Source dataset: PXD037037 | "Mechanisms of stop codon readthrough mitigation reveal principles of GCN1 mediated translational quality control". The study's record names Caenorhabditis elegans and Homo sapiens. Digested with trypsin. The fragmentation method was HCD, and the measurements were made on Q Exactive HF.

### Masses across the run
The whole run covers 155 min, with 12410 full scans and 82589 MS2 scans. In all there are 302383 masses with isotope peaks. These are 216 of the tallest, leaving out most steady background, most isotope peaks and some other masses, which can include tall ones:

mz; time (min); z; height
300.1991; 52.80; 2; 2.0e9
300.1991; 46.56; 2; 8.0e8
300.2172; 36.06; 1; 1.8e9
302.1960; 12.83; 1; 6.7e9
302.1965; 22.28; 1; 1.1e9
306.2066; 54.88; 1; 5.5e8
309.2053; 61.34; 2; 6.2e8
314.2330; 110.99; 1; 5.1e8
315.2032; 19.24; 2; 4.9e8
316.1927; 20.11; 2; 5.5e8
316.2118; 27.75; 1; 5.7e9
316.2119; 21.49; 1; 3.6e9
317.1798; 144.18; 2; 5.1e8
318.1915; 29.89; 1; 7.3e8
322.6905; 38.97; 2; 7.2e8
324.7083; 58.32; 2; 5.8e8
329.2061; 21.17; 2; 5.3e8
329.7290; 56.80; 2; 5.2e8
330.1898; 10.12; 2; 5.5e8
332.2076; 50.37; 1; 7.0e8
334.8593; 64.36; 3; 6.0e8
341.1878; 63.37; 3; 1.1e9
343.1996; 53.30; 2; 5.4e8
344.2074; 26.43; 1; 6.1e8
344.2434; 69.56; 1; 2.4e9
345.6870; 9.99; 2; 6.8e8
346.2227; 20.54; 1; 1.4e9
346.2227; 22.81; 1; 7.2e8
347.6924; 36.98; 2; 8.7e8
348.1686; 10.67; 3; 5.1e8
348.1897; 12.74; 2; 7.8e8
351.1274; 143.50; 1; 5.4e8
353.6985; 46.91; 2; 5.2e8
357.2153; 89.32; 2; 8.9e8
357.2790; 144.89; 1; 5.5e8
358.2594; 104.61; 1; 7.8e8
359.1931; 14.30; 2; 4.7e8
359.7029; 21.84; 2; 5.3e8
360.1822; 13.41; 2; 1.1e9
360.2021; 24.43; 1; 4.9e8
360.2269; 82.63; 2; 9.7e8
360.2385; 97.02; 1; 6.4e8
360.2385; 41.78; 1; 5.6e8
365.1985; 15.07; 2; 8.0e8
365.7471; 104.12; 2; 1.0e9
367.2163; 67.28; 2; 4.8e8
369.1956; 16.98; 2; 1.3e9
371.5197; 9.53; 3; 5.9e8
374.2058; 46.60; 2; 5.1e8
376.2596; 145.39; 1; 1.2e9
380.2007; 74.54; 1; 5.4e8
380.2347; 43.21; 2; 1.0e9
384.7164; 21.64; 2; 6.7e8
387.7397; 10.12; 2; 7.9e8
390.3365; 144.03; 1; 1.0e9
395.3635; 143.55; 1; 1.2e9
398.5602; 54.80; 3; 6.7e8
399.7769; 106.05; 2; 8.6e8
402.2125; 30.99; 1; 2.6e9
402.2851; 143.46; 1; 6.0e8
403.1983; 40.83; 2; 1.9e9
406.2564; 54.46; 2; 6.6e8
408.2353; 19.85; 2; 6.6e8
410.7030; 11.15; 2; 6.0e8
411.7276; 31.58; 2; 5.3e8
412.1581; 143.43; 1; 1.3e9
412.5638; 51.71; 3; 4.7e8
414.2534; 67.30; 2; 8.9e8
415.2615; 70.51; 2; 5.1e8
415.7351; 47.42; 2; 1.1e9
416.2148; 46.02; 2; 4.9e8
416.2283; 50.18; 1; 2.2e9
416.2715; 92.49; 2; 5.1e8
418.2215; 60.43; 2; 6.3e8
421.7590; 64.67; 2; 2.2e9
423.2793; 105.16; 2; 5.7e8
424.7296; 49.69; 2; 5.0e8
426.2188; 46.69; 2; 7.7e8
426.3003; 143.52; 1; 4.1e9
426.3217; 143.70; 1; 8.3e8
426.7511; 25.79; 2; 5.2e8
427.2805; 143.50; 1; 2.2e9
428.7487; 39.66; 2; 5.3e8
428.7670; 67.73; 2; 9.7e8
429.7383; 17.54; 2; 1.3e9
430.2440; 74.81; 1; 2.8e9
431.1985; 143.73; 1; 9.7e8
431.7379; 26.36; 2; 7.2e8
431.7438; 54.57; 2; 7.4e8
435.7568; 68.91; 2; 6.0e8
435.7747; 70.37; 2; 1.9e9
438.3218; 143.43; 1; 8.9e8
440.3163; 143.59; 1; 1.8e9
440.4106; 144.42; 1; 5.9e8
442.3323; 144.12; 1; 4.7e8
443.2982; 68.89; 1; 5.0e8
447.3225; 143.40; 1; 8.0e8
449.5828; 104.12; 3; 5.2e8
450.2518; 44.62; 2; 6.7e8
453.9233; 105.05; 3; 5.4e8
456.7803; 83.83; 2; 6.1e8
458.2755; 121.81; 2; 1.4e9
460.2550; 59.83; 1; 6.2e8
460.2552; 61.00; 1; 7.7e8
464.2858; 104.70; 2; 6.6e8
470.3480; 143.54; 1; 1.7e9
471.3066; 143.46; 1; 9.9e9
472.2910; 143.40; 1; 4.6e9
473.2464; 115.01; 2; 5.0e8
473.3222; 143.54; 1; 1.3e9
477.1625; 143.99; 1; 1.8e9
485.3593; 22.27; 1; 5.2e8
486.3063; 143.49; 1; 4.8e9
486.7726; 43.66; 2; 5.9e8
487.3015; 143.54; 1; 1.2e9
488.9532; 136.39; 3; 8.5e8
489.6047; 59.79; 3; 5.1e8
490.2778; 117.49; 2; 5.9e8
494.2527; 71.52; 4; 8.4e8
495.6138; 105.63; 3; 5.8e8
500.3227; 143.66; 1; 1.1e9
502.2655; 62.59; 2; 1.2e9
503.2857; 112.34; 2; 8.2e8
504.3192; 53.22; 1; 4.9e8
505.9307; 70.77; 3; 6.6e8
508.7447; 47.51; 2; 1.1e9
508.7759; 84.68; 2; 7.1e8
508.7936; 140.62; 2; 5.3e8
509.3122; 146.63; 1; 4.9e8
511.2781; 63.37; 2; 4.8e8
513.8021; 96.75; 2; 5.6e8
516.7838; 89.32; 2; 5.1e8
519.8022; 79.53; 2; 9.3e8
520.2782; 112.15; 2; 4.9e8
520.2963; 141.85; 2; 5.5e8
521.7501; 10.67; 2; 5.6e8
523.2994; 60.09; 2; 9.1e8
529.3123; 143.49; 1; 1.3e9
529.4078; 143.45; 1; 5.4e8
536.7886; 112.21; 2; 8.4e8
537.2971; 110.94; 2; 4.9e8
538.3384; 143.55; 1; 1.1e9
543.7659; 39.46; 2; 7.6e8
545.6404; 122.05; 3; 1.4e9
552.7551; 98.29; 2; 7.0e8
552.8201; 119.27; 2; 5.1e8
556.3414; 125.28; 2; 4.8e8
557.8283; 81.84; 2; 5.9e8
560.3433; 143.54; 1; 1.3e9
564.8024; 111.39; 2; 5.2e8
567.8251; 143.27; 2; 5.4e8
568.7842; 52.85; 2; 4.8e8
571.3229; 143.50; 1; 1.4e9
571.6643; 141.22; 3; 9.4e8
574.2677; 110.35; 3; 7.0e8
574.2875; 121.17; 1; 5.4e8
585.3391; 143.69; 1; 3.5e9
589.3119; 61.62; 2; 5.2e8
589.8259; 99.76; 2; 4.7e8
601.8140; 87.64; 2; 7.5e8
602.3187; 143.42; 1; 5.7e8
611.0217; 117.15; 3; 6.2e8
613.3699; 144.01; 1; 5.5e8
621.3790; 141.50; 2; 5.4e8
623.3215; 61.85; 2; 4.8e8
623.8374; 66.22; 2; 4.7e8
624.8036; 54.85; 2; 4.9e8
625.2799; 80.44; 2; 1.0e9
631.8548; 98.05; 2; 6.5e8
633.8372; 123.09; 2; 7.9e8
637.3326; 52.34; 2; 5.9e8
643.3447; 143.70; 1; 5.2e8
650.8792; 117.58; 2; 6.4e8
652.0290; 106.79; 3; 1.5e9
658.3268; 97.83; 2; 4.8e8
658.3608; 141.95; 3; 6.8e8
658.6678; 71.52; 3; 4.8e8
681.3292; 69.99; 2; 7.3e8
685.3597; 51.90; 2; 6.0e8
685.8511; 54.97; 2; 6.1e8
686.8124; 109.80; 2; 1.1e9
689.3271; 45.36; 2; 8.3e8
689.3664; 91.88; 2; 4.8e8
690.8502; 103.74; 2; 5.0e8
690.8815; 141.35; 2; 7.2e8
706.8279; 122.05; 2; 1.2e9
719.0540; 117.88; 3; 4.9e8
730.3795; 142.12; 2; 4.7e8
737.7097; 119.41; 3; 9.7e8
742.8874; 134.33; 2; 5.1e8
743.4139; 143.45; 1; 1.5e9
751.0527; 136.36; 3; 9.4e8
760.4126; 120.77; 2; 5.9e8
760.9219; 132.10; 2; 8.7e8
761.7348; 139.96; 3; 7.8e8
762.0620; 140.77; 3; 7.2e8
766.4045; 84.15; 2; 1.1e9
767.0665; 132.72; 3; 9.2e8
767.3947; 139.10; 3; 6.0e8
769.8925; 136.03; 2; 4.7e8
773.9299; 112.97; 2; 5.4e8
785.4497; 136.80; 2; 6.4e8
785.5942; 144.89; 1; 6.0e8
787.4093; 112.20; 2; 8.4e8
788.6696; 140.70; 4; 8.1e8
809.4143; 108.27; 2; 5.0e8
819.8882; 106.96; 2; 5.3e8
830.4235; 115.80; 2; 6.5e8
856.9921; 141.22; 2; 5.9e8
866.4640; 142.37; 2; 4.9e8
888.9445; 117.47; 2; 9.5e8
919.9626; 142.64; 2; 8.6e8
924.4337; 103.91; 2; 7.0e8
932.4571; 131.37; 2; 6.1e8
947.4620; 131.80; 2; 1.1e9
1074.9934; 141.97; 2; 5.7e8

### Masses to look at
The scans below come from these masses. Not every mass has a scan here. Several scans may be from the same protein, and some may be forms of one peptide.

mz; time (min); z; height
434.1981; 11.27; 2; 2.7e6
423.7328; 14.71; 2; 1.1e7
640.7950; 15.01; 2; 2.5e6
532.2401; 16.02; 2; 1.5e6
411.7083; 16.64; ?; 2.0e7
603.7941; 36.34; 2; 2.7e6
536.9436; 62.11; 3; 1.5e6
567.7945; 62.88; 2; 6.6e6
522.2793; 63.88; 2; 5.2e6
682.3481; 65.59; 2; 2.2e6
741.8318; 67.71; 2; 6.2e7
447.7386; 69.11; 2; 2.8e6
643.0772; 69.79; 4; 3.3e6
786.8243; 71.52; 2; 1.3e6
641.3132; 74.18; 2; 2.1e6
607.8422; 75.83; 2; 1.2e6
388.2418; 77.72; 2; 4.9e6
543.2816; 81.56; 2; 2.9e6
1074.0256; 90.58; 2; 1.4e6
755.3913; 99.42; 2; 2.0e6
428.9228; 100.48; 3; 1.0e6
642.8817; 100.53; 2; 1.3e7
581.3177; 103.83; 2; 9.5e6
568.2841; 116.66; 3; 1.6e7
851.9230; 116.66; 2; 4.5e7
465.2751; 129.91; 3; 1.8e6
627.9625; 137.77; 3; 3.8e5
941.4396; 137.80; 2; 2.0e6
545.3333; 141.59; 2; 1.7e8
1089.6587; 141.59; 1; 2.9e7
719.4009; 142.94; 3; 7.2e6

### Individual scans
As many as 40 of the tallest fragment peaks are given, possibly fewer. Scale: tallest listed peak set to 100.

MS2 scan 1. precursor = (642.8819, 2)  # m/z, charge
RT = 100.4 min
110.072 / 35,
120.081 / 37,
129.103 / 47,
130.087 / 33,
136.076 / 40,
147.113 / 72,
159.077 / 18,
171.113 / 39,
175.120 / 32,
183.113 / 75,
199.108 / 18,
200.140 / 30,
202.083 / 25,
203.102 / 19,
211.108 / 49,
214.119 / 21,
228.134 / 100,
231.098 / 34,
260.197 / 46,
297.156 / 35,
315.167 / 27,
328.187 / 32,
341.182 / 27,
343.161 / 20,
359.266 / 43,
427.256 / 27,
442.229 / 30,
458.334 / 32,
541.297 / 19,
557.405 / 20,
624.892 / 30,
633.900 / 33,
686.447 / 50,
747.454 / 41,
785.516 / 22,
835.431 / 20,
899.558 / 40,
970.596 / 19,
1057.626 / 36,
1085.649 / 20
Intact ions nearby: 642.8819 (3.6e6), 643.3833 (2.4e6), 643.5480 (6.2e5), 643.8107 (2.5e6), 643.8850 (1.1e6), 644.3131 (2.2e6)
What each peak is:
mz,ion
147.113,y1 +K
260.197,y2 +I
359.266,y3 +V
458.334,y4 +V
557.405,y5 +V
686.447,y6 +E
785.516,y7 +V
899.558,y8 +N
970.596,y9 +A
1057.626,y10 +S
228.134,b2 +LN
315.167,b3 +S
129.103,y1-H2O
130.087,y1-NH3
211.108,b2-NH3
297.156,b3-H2O
200.140,a2
159.077,int SA
202.083,int NS
214.119,int NV
328.187,int VEV
343.161,int NVE
427.256,int VEVV
442.229,int NVEV
Top candidate: LNSANVEVVVIK
Confidence: firm, 99%

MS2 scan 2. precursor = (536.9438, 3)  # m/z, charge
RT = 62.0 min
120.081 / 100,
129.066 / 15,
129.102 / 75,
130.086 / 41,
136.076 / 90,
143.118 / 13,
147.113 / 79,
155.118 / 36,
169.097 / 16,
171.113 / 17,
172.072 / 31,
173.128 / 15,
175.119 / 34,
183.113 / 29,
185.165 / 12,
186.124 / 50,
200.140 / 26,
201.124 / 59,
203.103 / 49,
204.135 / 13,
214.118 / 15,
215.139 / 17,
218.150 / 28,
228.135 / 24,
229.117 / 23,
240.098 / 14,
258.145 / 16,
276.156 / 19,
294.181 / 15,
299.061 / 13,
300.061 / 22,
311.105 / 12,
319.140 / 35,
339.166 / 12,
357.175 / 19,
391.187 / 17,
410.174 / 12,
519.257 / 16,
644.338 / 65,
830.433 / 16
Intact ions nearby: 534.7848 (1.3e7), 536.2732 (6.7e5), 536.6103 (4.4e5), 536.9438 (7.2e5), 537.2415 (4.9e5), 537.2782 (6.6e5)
What each peak is:
mz,ion
147.113,y1 +K
644.338,y5
229.117,b2 +VE
357.175,b3 +Q
129.102,y1-H2O
130.086,y1-NH3
339.166,b3-H2O
201.124,a2
410.174,int VYM(ox)
136.076,imm. Y
Top candidate: VEQVVYM(ox)VPEDRK at M+1
Confidence: tentative, 50%

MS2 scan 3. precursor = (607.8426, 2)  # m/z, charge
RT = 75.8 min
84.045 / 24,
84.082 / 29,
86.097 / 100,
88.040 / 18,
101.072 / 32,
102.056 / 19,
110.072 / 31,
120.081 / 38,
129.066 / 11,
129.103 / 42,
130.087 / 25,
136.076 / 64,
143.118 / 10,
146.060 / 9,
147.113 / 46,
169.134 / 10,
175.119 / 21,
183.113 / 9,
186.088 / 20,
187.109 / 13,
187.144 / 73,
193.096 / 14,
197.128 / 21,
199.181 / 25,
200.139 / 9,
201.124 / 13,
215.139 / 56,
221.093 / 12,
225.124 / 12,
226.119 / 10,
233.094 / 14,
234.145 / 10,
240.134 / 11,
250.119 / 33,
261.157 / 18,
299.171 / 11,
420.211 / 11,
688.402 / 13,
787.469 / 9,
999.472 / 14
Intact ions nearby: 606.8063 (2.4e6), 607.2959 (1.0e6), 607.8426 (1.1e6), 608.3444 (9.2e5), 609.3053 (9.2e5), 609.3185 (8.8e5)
What each peak is:
mz,ion
147.113,y1 +K
261.157,y2 +N
688.402,y7
787.469,y8 +V
129.103,y1-H2O
130.087,y1-NH3
225.124,b2-H2O
102.056,a1
215.139,a2
299.171,int IGQ
84.045,imm. E-H2O
84.082,imm. K-NH3
86.097,imm. L/I
101.072,imm. Q
Top candidate: EIGQVSGLAVNK
Confidence: good, 90%

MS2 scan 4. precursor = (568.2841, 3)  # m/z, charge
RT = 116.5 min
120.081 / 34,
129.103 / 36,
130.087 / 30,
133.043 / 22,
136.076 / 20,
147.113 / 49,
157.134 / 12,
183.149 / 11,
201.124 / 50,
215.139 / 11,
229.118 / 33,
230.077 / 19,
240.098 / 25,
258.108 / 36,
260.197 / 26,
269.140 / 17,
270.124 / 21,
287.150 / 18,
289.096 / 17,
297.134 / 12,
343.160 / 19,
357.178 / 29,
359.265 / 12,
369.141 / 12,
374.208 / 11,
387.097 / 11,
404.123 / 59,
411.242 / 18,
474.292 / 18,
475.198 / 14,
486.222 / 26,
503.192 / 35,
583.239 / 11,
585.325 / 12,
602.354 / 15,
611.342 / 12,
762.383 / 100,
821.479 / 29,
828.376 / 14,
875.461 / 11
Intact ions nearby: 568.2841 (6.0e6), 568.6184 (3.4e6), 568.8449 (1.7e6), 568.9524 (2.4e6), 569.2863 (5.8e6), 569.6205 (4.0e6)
What each peak is:
mz,ion
147.113,y1 +K
260.197,y2 +L
359.265,y3 +V
474.292,y4 +D
602.354,y5 +Q
762.383,y6 +C(cam)
875.461,y7 +I
229.118,b2 +VE
357.178,b3 +Q
486.222,b4 +E
828.376,b7 +LND
129.103,y1-H2O
130.087,y1-NH3
585.325,y5-NH3
201.124,a2
230.077,int ND
240.098,int EQ-H2O
258.108,int EQ
289.096,int C(cam)Q
343.160,int LND
404.123,int C(cam)QD
503.192,int NDIC(cam)
133.043,imm. C(cam)
Top candidate: VEQELNDIC(cam)QDVLK
Confidence: firm, 99%

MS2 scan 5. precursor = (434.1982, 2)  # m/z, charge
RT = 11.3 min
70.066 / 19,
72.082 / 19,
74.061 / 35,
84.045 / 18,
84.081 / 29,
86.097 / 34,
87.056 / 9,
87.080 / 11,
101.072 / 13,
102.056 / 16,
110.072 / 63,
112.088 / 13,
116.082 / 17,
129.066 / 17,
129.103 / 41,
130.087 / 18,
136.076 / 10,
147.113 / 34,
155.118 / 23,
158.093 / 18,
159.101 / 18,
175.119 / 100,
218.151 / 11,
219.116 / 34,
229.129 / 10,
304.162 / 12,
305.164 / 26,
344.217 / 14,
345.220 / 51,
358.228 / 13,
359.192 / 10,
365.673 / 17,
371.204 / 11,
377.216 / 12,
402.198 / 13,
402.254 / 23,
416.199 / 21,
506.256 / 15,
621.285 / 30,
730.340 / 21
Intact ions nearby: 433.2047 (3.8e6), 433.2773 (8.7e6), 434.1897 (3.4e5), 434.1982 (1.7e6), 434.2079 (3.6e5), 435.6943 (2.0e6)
What each peak is:
mz,ion
175.119,y1 +R
377.216,y3 +TT
506.256,y4 +E
621.285,y5 +D
158.093,y1-NH3
219.116,a2
402.198,precursor-CH4SO++
72.082,imm. V
74.061,imm. T
84.045,imm. E-H2O
102.056,imm. E
112.088,imm. R-NH3
Top candidate: M(ox)VDETTR
Confidence: firm, 98%

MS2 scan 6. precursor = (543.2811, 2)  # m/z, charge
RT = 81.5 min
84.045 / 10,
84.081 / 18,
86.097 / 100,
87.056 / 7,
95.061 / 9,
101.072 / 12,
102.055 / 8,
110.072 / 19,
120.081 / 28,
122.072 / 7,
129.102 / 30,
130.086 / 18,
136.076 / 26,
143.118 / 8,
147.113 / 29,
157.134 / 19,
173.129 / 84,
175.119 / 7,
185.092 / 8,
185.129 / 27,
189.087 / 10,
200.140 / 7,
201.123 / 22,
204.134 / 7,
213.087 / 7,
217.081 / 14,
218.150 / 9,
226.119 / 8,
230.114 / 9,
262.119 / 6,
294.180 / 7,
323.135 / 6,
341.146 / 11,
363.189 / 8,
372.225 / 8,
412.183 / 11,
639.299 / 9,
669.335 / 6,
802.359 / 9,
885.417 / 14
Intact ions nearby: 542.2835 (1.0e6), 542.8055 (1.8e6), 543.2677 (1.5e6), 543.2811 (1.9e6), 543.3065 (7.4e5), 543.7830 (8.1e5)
What each peak is:
mz,ion
147.113,y1 +K
363.189,y3 +SE
639.299,y5 +FE
802.359,y6 +Y
185.129,b2 +IA
129.102,y1-H2O
130.086,y1-NH3
157.134,a2
189.087,int ES-CO
217.081,int ES
84.045,imm. E-H2O
84.081,imm. K-NH3
86.097,imm. L/I
102.055,imm. E
120.081,imm. F
136.076,imm. Y
Top candidate: IAVYFESEK
Confidence: firm, 99%

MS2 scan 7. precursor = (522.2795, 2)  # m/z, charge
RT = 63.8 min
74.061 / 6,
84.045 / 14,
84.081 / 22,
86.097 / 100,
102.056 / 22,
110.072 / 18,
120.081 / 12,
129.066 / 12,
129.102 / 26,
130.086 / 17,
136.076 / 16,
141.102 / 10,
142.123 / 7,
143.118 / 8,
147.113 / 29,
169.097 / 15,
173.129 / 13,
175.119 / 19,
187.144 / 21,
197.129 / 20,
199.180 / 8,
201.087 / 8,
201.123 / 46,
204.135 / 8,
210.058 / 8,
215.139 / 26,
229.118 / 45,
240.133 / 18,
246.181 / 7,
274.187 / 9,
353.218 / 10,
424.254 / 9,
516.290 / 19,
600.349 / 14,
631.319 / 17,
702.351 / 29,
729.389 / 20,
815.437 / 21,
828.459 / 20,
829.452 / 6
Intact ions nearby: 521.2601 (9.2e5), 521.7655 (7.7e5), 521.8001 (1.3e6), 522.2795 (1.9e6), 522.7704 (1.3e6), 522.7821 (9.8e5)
What each peak is:
mz,ion
175.119,y1 +R
516.290,y4 +LNN
631.319,y5 +D
702.351,y6 +A
815.437,y7 +I
229.118,b2 +VE
201.123,a2
84.045,imm. E-H2O
86.097,imm. L/I
102.056,imm. E
Top candidate: VEIADLNNR
Confidence: firm, 99%

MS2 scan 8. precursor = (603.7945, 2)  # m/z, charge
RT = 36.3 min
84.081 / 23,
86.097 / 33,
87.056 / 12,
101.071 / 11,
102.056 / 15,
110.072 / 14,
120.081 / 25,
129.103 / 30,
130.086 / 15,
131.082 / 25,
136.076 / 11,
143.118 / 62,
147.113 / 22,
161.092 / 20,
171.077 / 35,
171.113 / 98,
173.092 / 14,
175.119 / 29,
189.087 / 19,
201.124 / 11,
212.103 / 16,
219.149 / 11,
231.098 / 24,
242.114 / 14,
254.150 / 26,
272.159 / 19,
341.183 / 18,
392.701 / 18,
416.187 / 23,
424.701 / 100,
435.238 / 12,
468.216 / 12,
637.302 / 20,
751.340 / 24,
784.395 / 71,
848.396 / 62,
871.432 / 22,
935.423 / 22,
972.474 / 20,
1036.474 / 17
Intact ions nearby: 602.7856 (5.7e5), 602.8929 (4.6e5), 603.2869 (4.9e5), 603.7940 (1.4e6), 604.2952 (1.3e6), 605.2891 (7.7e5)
What each peak is: no ion series assigned
Top candidate: unidentified

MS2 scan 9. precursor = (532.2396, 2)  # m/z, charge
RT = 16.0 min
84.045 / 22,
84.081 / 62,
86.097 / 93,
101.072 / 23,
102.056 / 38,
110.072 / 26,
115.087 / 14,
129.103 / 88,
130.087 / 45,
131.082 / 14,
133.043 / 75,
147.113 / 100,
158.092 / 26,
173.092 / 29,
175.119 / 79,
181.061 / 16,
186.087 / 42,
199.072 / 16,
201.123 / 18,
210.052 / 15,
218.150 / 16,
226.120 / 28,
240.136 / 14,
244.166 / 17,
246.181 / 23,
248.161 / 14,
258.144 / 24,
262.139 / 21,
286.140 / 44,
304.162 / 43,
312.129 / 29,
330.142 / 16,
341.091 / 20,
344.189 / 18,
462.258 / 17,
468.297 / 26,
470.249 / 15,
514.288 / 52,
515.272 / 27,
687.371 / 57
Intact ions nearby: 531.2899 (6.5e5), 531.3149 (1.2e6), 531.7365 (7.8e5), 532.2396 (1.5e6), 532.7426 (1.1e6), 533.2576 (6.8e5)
What each peak is:
mz,ion
147.113,y1 +K
262.139,y2 +D
462.258,y4 +TV
687.371,y6 +PQ
344.189,y6++
129.103,y1-H2O
130.087,y1-NH3
199.072,b2-H2O
102.056,a1
84.045,imm. E-H2O
84.081,imm. K-NH3
101.072,imm. Q
133.043,imm. C(cam)
Top candidate: ESC(cam)PQTVDK
Confidence: fair, 80%

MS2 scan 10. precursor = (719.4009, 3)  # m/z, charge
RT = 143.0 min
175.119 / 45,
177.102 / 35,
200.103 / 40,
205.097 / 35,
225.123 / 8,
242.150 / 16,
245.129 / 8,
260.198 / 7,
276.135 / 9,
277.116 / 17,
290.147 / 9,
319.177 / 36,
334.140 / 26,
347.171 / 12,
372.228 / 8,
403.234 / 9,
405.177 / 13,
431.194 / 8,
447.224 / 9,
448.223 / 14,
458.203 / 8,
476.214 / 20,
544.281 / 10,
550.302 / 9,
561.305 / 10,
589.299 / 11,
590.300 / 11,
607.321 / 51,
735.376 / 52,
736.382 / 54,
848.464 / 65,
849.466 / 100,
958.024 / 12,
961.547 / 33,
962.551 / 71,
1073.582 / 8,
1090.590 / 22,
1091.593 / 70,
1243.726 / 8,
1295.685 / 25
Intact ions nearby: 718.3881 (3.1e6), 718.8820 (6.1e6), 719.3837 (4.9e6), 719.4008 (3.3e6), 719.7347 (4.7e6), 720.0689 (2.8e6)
What each peak is:
mz,ion
260.198,y2 +LK
1243.726,y10
958.024,y16++
242.150,b2 +IQ
225.123,b2-NH3
Top candidate: IQTDNDLLETLIREEILK
Confidence: tentative, 60%

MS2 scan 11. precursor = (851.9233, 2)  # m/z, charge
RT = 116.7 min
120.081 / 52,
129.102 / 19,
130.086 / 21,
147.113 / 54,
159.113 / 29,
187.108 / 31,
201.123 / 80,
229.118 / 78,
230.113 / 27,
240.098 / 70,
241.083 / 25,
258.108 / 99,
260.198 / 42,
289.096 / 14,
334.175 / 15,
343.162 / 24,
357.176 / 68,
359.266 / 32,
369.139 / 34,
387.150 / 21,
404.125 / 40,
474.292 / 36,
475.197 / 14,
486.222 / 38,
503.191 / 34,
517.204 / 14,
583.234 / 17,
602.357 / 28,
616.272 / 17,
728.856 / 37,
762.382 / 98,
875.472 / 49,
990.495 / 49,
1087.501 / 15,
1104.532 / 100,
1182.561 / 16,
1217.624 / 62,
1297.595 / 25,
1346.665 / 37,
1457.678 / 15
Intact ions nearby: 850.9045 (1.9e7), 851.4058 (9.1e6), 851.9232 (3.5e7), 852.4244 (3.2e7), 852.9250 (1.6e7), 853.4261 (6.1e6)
The same neutral mass as scan 4, in a different charge state and at about the same time. Recurring here: scan 4's b4, y1, y2, y3, y4, y5, y6 and y7.
What each peak is:
mz,ion
147.113,y1 +K
260.198,y2 +L
359.266,y3 +V
474.292,y4 +D
602.357,y5 +Q
762.382,y6 +C(cam)
875.472,y7 +I
990.495,y8 +D
1104.532,y9 +N
1217.624,y10 +L
1346.665,y11 +E
229.118,b2 +VE
357.176,b3 +Q
486.222,b4 +E
129.102,y1-H2O
130.086,y1-NH3
1087.501,y9-NH3
728.856,y12-H2O++
201.123,a2
230.113,int EQ-CO
240.098,int EQ-H2O
258.108,int EQ
289.096,int C(cam)Q
343.162,int LND
369.139,int EQE-H2O
387.150,int EQE
404.125,int C(cam)QD
503.191,int NDIC(cam)
Top candidate: VEQELNDIC(cam)QDVLK
Confidence: firm, 99%

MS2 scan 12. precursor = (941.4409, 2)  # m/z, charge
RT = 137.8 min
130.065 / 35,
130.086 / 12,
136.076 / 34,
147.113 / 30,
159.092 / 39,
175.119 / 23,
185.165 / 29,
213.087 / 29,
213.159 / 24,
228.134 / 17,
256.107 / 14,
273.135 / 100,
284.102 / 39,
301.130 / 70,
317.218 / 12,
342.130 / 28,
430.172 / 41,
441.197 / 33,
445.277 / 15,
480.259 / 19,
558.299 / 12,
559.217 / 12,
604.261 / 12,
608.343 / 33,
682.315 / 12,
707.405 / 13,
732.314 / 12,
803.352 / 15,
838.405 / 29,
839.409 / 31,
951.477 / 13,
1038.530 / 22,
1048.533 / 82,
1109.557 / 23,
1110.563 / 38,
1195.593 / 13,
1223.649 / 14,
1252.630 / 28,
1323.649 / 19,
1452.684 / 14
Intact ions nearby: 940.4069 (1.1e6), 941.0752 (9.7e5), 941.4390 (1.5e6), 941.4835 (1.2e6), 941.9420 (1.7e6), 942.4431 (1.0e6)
What each peak is:
mz,ion
147.113,y1 +K
317.218,y3 +AV
445.277,y4 +Q
608.343,y5 +Y
707.405,y6 +V
951.477,y8 +DE
1048.533,y9 +P
1195.593,y10 +F
1252.630,y11 +G
1323.649,y12 +A
1452.684,y13 +E
301.130,b2 +NW
430.172,b3 +E
559.217,b4 +E
130.086,y1-NH3
284.102,b2-NH3
273.135,a2
213.087,int PD
342.130,int PDE
441.197,int PDEV
604.261,int PDEVY
136.076,imm. Y
159.092,imm. W
Top candidate: NWEEAGFPDEVYQAVK
Confidence: firm, 99%
Another precursor seems to contribute: LVETSEIASIGVSDFSAR, charge 2, m/z 940.98; its peaks: y1 175.119, b2 213.159, y4 480.259, y6 682.315, y8 838.405, y11 1109.557

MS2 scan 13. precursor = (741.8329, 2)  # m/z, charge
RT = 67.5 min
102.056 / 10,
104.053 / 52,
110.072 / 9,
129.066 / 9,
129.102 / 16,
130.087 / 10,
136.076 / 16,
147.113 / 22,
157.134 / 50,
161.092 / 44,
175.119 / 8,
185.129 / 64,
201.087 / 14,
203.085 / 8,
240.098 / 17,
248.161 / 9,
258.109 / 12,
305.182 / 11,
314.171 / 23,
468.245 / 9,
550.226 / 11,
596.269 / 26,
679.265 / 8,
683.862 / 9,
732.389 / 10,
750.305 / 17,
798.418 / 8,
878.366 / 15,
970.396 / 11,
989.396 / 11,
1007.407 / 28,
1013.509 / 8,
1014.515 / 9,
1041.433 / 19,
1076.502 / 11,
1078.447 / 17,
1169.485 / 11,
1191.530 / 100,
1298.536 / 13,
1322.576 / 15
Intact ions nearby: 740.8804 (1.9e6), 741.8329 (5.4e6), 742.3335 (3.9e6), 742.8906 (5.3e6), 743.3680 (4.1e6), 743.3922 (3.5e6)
What each peak is:
mz,ion
161.092,y2 +AA
970.396,y8
1041.433,y9 +A
1169.485,y10 +Q
1298.536,y11 +E
185.129,b2 +LA
314.171,b3 +E
798.418,b7
1076.502,b9 +YD
1191.530,b10 +D
596.269,b10++
1322.576,b11 +M
157.134,a2
201.087,int AE
203.085,int MA
240.098,int EQ-H2O
258.109,int EQ
550.226,int RYDD
102.056,imm. E
104.053,imm. M
136.076,imm. Y
Top candidate: LAEQAERYDDMAA
Confidence: firm, 99%

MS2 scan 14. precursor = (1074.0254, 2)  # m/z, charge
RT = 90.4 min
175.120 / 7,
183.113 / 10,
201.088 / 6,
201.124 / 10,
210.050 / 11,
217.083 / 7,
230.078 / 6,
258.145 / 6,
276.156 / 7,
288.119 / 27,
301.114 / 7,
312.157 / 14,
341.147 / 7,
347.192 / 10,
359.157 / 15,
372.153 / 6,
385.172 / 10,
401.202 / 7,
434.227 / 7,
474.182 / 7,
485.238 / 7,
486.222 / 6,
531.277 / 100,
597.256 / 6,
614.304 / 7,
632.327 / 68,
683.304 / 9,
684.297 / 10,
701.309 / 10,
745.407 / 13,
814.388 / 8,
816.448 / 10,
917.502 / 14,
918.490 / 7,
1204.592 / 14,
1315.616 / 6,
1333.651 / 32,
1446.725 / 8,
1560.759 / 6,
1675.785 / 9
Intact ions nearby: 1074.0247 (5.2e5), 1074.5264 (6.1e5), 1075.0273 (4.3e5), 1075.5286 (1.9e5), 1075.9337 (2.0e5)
What each peak is:
mz,ion
276.156,y2 +EK
347.192,y3 +A
434.227,y4 +S
531.277,y5 +P
632.327,y6 +T
745.407,y7 +I
816.448,y8 +A
917.502,y9 +T
1204.592,y12 +EGT
1333.651,y13 +E
1446.725,y14 +I
1560.759,y15 +N
1675.785,y16 +D
201.124,b2 +IS
401.202,b4 +EA
701.309,b7 +ADN
814.388,b8 +I
258.145,y2-H2O
614.304,y6-H2O
1315.616,y13-H2O
183.113,b2-H2O
312.157,b3-H2O
683.304,b7-H2O
684.297,b7-NH3
201.088,int EA
217.083,int SE
230.078,int DN
288.119,int SEA
301.114,int ADN
359.157,int SEAA
372.153,int AADN
385.172,int PSAE
486.222,int NIEE
Top candidate: ISEAADNIEEGTTAITPSAEK
Confidence: firm, 99%

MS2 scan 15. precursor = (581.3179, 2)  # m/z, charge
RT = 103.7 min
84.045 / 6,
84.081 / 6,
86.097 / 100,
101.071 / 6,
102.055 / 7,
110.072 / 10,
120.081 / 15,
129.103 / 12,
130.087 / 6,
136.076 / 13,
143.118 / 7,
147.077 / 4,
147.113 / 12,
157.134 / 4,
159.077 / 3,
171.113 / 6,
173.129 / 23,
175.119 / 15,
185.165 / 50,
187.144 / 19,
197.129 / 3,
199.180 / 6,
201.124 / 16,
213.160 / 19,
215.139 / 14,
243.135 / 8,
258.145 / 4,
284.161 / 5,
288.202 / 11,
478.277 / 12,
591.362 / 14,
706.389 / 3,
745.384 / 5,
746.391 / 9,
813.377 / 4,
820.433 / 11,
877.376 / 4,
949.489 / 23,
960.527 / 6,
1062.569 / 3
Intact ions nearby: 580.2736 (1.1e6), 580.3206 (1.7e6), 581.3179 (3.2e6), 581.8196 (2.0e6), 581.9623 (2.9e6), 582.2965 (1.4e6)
What each peak is:
mz,ion
175.119,y1 +R
478.277,y4 +GVF
591.362,y5 +I
706.389,y6 +D
820.433,y7 +N
1062.569,y9 +LE
213.160,b2 +VL
185.165,a2
143.118,int IG-CO
171.113,int IG
215.139,int LE-CO
243.135,int LE
84.045,imm. E-H2O
86.097,imm. L/I
102.055,imm. E
120.081,imm. F
Top candidate: VLENDIGVFR
Confidence: firm, 99%

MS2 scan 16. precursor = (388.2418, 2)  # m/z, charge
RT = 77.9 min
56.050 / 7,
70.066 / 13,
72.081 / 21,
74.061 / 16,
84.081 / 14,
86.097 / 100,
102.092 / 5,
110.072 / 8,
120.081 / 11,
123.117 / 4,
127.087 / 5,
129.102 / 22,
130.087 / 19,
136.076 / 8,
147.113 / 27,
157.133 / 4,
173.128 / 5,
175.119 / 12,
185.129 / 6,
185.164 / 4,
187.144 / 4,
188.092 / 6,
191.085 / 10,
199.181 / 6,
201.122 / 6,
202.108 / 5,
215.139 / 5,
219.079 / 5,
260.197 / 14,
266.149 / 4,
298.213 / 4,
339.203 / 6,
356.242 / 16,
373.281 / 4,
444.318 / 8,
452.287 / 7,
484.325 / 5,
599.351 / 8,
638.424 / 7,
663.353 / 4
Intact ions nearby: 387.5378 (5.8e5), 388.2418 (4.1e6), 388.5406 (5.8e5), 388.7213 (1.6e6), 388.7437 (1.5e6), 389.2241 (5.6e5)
What each peak is:
mz,ion
147.113,y1 +K
260.197,y2 +L
373.281,y3 +I
444.318,y4 +A
219.079,b2 +M(ox)A
129.102,y1-H2O
130.087,y1-NH3
339.203,b4-CH4SO
452.287,b5-CH4SO
191.085,a2
356.242,precursor-CH4SO++
157.133,int AL-CO
185.129,int AL
298.213,int LAI
84.081,imm. K-NH3
86.097,imm. L/I
Top candidate: M(ox)ALAILK
Confidence: firm, 99%

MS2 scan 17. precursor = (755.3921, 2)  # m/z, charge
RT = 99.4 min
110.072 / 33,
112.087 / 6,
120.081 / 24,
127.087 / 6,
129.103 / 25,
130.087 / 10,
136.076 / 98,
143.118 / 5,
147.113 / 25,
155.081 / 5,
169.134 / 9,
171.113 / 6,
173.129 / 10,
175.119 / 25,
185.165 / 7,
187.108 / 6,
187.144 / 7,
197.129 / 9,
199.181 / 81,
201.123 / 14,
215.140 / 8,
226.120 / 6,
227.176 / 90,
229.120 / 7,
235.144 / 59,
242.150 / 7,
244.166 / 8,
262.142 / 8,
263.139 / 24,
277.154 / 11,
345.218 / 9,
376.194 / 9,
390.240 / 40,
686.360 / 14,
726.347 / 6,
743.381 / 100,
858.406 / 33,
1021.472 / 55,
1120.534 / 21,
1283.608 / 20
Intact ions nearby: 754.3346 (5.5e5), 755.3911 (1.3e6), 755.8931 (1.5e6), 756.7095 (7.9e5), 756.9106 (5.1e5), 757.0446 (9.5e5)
What each peak is:
mz,ion
175.119,y1 +R
376.194,y3 +NS
686.360,y6 +PNV
743.381,y7 +G
858.406,y8 +D
1021.472,y9 +Y
1120.534,y10 +V
1283.608,y11 +Y
227.176,b2 +LI
390.240,b3 +Y
726.347,y7-NH3
199.181,a2
127.087,int GP-CO
155.081,int GP
235.144,int YV-CO
263.139,int YV
277.154,int IY
112.087,imm. R-NH3
136.076,imm. Y
Top candidate: LIYVYDGPNVNSR
Confidence: firm, 99%

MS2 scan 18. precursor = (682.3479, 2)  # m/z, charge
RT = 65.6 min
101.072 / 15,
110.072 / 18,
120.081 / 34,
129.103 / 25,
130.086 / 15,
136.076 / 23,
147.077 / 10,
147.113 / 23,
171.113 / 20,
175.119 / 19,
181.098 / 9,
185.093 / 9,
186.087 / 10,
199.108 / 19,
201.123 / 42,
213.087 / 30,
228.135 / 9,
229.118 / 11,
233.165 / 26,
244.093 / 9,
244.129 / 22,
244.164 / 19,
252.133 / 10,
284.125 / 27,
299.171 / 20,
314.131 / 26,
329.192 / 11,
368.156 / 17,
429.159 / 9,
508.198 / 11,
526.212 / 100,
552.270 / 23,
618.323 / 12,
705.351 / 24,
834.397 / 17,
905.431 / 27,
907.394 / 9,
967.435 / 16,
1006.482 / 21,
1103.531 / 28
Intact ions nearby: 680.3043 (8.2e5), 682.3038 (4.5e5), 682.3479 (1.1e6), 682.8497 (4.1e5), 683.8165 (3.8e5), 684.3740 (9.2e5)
What each peak is:
mz,ion
175.119,y1 +R
329.192,y3 +PG
618.323,y6 +TST
705.351,y7 +S
834.397,y8 +E
905.431,y9 +A
1006.482,y10 +T
1103.531,y11 +P
552.270,y11++
233.165,a2
120.081,imm. F
Top candidate: IFPTAESTSTPGR
Confidence: firm, 99%

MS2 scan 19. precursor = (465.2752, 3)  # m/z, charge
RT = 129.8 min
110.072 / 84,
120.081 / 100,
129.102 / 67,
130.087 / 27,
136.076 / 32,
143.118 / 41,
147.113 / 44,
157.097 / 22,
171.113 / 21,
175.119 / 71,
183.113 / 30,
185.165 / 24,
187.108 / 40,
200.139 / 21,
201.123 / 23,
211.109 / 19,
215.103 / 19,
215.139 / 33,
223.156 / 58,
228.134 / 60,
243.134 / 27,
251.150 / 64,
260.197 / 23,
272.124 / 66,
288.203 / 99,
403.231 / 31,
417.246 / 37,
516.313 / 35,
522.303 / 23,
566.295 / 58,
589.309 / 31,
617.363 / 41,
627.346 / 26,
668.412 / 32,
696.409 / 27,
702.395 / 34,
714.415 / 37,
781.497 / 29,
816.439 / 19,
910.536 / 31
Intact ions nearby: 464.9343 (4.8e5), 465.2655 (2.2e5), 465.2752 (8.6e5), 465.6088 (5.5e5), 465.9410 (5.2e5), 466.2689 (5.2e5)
What each peak is:
mz,ion
147.113,y1 +K
260.197,y2 +L
668.412,y6
781.497,y7 +I
910.536,y8 +E
157.097,b2 +VG
272.124,b3 +D
130.087,y1-NH3
129.102,a2
110.072,imm. H
Top candidate: VGDVLEITAHVLK
Confidence: firm, 98%

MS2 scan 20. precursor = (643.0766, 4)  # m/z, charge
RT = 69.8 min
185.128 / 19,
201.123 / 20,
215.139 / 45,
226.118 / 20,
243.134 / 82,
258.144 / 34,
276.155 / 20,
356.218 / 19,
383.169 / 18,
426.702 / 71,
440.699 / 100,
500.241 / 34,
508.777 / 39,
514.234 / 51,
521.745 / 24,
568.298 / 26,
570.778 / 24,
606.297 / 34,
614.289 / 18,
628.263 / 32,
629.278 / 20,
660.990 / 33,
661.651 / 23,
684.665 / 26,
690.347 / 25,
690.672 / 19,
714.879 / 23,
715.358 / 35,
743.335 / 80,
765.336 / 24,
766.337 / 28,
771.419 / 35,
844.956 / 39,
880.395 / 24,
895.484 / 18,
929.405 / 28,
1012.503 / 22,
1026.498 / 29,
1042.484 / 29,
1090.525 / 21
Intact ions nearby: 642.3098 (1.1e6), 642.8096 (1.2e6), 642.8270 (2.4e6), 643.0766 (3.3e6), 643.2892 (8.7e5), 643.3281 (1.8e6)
What each peak is:
mz,ion
276.155,y2 +EK
714.879,y12++
771.419,y13++ +L
844.956,y14++ +F
614.289,b5
743.335,b6 +E
880.395,b7 +H
440.699,b7++
514.234,b8++ +F
570.778,b9++ +L
606.297,b10++ +A
660.990,b16+++
1026.498,b17++ +A
684.665,b17+++
1090.525,b18++ +Q
258.144,y2-H2O
185.128,int LA
215.139,int LE-CO
243.134,int LE
Top candidate: AREEQEHFLAVQREEQAQLEK at M+1
Confidence: firm, 99%

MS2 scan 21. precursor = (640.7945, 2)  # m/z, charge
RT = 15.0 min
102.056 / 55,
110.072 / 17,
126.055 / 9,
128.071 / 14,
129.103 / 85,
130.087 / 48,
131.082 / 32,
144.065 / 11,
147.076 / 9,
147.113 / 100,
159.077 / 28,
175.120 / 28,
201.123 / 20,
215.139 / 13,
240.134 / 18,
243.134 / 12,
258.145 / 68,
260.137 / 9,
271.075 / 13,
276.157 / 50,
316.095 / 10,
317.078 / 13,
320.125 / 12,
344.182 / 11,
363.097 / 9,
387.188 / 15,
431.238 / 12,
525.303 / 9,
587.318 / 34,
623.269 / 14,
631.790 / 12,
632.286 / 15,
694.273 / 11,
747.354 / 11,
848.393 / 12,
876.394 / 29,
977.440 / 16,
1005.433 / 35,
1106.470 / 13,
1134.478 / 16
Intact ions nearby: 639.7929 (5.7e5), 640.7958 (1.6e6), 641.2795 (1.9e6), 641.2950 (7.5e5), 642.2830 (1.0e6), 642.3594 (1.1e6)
What each peak is:
mz,ion
147.113,y1 +K
276.157,y2 +E
694.273,y5 +C(cam)EE
587.318,b5
747.354,b6 +C(cam)
876.394,b7 +E
1005.433,b8 +E
1134.478,b9 +E
129.103,y1-H2O
130.087,y1-NH3
258.145,y2-H2O
387.188,y3-H2O
1106.470,y9-H2O
848.393,a7
977.440,a8
631.790,precursor-H2O++
632.286,precursor-NH3++
215.139,int LT
102.056,imm. E
Top candidate: RLTTDC(cam)EEEK
Confidence: firm, 99%

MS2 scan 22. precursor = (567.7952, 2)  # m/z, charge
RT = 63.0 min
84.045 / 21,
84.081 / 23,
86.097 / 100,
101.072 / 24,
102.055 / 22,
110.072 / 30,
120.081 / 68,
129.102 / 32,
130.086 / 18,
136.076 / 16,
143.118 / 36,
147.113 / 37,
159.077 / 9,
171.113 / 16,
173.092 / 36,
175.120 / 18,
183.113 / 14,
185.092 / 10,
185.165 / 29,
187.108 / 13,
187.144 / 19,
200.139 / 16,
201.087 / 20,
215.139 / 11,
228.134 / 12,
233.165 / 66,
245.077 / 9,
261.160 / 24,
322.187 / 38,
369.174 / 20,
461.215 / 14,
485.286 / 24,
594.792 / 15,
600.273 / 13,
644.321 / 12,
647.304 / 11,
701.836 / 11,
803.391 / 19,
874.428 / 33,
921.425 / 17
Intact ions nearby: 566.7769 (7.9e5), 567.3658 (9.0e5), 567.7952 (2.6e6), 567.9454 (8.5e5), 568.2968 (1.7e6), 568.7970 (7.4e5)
What each peak is:
mz,ion
147.113,y1 +K
647.304,y6
803.391,y8 +GV
874.428,y9 +A
261.160,b2 +LF
129.102,y1-H2O
130.086,y1-NH3
200.139,y2-H2O
233.165,a2
228.134,int AGV
84.045,imm. E-H2O
84.081,imm. K-NH3
86.097,imm. L/I
101.072,imm. Q
102.055,imm. E
120.081,imm. F
Top candidate: LFAGVDQEGAK
Confidence: fair, 75%

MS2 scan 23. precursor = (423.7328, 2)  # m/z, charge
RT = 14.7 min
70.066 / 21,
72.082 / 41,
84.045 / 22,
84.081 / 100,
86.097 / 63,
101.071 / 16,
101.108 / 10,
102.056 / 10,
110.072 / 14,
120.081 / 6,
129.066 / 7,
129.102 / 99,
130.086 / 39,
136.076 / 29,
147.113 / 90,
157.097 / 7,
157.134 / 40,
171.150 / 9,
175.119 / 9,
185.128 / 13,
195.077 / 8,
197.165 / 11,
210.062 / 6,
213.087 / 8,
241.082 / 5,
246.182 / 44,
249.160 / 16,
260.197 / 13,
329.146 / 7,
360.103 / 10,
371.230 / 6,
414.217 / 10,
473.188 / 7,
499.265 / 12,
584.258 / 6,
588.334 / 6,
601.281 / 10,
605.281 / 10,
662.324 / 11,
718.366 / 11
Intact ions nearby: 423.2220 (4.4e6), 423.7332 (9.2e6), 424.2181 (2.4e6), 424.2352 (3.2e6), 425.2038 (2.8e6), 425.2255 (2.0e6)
What each peak is:
mz,ion
147.113,y1 +K
246.182,y2 +V
605.281,y5 +EDD
718.366,y6 +I
371.230,b3 +KIE
601.281,b5 +DD
129.102,y1-H2O
130.086,y1-NH3
584.258,b5-NH3
101.108,a1
360.103,int EDD
473.188,int IEDD
72.082,imm. V
84.045,imm. E-H2O
84.081,imm. K-NH3
86.097,imm. L/I
102.056,imm. E
Top candidate: KIEDDVK
Confidence: fair, 80%
Competing matches: KLEDDVK (speculative, 20%)
The sequence fits with Ile and with Leu.

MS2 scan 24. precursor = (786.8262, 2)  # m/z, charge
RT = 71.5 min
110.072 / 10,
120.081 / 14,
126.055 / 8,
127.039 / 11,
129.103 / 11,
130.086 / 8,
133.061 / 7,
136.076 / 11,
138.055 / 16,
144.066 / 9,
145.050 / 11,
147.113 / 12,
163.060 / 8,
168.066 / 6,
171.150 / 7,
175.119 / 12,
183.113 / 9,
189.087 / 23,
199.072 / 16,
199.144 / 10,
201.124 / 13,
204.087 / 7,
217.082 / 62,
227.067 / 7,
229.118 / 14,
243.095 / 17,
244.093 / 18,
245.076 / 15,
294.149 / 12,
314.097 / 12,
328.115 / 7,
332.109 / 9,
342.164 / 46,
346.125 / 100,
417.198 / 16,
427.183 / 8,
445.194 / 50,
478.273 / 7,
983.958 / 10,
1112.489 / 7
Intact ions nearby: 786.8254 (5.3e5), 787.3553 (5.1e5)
What each peak is:
mz,ion
147.113,y1 +K
294.149,y2 +M(ox)
478.273,y4 +AL
1112.489,y9
217.082,b2 +DT
332.109,b3 +D
129.103,y1-H2O
130.086,y1-NH3
199.072,b2-H2O
314.097,b3-H2O
189.087,a2
328.115,int TDE-H2O
346.125,int TDE
120.081,imm. F
Top candidate: DTDEFDNEEALM(ox)K
Confidence: firm, 99%

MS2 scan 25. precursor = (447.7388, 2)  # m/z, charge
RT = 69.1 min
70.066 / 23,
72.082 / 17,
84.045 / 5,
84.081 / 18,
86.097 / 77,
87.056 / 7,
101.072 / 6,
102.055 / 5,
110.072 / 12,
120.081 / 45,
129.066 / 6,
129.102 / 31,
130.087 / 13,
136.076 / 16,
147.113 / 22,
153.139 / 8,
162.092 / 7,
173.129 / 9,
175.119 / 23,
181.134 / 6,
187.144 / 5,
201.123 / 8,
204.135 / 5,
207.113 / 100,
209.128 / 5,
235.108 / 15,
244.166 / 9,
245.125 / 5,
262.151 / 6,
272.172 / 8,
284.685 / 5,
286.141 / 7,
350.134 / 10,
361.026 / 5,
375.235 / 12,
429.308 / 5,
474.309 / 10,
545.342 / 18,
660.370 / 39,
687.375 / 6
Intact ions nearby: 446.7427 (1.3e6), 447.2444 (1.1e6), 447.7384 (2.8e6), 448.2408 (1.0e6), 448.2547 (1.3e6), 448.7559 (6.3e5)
What each peak is:
mz,ion
175.119,y1 +R
262.151,y2 +S
375.235,y3 +I
474.309,y4 +V
545.342,y5 +A
660.370,y6 +D
235.108,b2 +SF
350.134,b3 +D
245.125,y2-NH3
207.113,a2
173.129,int IS-CO
201.123,int IS
286.141,int DAV
72.082,imm. V
86.097,imm. L/I
120.081,imm. F
Top candidate: SFDAVISR
Confidence: firm, 99%

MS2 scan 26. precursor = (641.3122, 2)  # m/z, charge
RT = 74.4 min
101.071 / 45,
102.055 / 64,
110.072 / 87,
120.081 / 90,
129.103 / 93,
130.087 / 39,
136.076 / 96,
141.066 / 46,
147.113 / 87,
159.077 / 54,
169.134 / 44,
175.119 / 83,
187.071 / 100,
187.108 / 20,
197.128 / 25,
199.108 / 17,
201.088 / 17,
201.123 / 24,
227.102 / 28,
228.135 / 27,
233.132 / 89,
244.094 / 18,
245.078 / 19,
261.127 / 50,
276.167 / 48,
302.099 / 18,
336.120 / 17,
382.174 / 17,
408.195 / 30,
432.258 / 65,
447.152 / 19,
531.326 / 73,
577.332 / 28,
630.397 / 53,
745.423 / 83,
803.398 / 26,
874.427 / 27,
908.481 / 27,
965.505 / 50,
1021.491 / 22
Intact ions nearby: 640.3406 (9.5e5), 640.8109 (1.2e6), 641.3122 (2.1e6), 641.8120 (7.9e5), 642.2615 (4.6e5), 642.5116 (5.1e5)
What each peak is:
mz,ion
147.113,y1 +K
874.427,y9
1021.491,y10 +F
261.127,b2 +M(ox)L
408.195,b3 +F
129.103,y1-H2O
130.087,y1-NH3
201.123,y2-NH3
197.128,b2-CH4SO
233.132,a2
228.135,int AGV
101.071,imm. Q
102.055,imm. E
120.081,imm. F
Top candidate: M(ox)LFAGVDQEGAK
Confidence: fair, 80%

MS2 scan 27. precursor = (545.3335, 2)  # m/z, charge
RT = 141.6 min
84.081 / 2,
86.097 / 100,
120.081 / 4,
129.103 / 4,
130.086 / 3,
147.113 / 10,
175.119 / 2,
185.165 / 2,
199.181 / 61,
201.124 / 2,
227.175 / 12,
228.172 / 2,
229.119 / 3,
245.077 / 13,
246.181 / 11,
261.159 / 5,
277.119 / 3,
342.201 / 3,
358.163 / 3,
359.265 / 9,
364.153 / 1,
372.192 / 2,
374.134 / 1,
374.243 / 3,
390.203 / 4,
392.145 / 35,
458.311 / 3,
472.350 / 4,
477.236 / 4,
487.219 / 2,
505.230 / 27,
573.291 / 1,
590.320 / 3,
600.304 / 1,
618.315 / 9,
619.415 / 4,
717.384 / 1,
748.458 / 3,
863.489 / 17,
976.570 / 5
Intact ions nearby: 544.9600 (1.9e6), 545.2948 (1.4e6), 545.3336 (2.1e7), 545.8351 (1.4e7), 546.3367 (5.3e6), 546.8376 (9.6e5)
What each peak is:
mz,ion
147.113,y1 +K
246.181,y2 +V
359.265,y3 +I
472.350,y4 +L
619.415,y5 +F
748.458,y6 +E
863.489,y7 +D
976.570,y8 +L
227.175,b2 +LL
342.201,b3 +D
618.315,b5 +EF
129.103,y1-H2O
130.086,y1-NH3
228.172,y2-H2O
600.304,b5-H2O
199.181,a2
590.320,a5
201.124,int LD-CO
229.119,int LD
245.077,int DE
261.159,int FL
277.119,int EF
358.163,int LDE
372.192,int EFL-H2O
374.134,int DEF-H2O
374.243,int FLI
390.203,int EFL
392.145,int DEF
505.230,int LDEF
84.081,imm. K-NH3
86.097,imm. L/I
120.081,imm. F
Top candidate: LLDEFLIVK
Confidence: firm, 99%

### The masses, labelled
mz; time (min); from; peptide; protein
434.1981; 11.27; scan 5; M(ox)VDETTR; gpx-5
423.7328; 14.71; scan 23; KIEDDVK (I or L uncertain); luc-7L
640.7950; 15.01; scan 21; RLTTDC(cam)EEEK; ifd-2
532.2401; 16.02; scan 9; ESC(cam)PQTVDK (uncertain); gpx-5, if the peptide is right
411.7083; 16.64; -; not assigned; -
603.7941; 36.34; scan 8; not assigned; -
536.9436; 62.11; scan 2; VEQVVYM(ox)VPEDRK at M+1 (only a guess); ddx-23, if the peptide is right
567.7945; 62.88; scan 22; LFAGVDQEGAK (uncertain); pas-5, if the peptide is right
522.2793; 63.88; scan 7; VEIADLNNR; ifd-2
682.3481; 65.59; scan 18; IFPTAESTSTPGR; icp-1
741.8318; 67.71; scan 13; LAEQAERYDDMAA; par-5 (or a close relative)
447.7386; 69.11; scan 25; SFDAVISR; twk-18
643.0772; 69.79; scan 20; AREEQEHFLAVQREEQAQLEK at M+1; icp-1
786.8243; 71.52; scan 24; DTDEFDNEEALM(ox)K; ddx-23
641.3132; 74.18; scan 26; M(ox)LFAGVDQEGAK (uncertain); pas-5, if the peptide is right
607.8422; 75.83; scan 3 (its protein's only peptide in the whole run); EIGQVSGLAVNK; pgal-1 (rests on one peptide)
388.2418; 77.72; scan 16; M(ox)ALAILK; pas-5
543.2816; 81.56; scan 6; IAVYFESEK; ifd-2
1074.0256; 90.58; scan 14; ISEAADNIEEGTTAITPSAEK; twk-18
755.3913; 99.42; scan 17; LIYVYDGPNVNSR; cld-9
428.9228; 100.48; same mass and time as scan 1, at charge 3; LNSANVEVVVIK; pas-5
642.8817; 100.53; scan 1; LNSANVEVVVIK; pas-5
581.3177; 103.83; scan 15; VLENDIGVFR; ifd-2
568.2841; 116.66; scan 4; VEQELNDIC(cam)QDVLK; par-5
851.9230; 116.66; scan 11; VEQELNDIC(cam)QDVLK; par-5
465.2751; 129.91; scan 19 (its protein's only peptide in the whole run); VGDVLEITAHVLK; F42H10.6 (rests on one peptide)
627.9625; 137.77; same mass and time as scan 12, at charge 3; NWEEAGFPDEVYQAVK; ddx-23
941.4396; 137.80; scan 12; NWEEAGFPDEVYQAVK; ddx-23
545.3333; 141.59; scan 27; LLDEFLIVK; par-5
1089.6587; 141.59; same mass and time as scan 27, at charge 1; LLDEFLIVK; par-5
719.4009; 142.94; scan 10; IQTDNDLLETLIREEILK (uncertain); twk-18, if the peptide is right

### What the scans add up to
- Scans 1 and 16: 2 peptides of Proteasome subunit alpha type-5 (pas-5, Q95008). These scans cover residues 196-202 and 209-220 of its 248 residues. Scans 22 and 26 may belong here too.
- Scans 4, 11, 13 and 27: 3 peptides of 14-3-3-like protein 1 (par-5, P41932). These scans cover residues 14-26 and 88-110 of its 248 residues. 1 of the peptides could also come from a close relative.
- Scans 6, 7, 15 and 21: 4 peptides of Intermediate filament protein ifd-2 (ifd-2, Q19782). These scans cover residues 57-65, 82-91, 101-109 and 177-186 of its 443 residues.
- Scans 12 and 24: 2 peptides of Probable ATP-dependent RNA helicase DDX23 (ddx-23, Q95QN2). These scans cover residues 302-317 and 488-500 of its 730 residues. Scan 2 may belong here too.
- Scans 14 and 25: 2 peptides of TWiK family of potassium channels protein 18 (twk-18, Q18120). These scans cover residues 194-214 and 349-356 of its 461 residues. Scan 10 may belong here too.
- Scans 18 and 20: 2 peptides of Incenp-like protein ICP-1 (icp-1, G5EE37). These scans cover residues 311-323 and 455-475 of its 622 residues.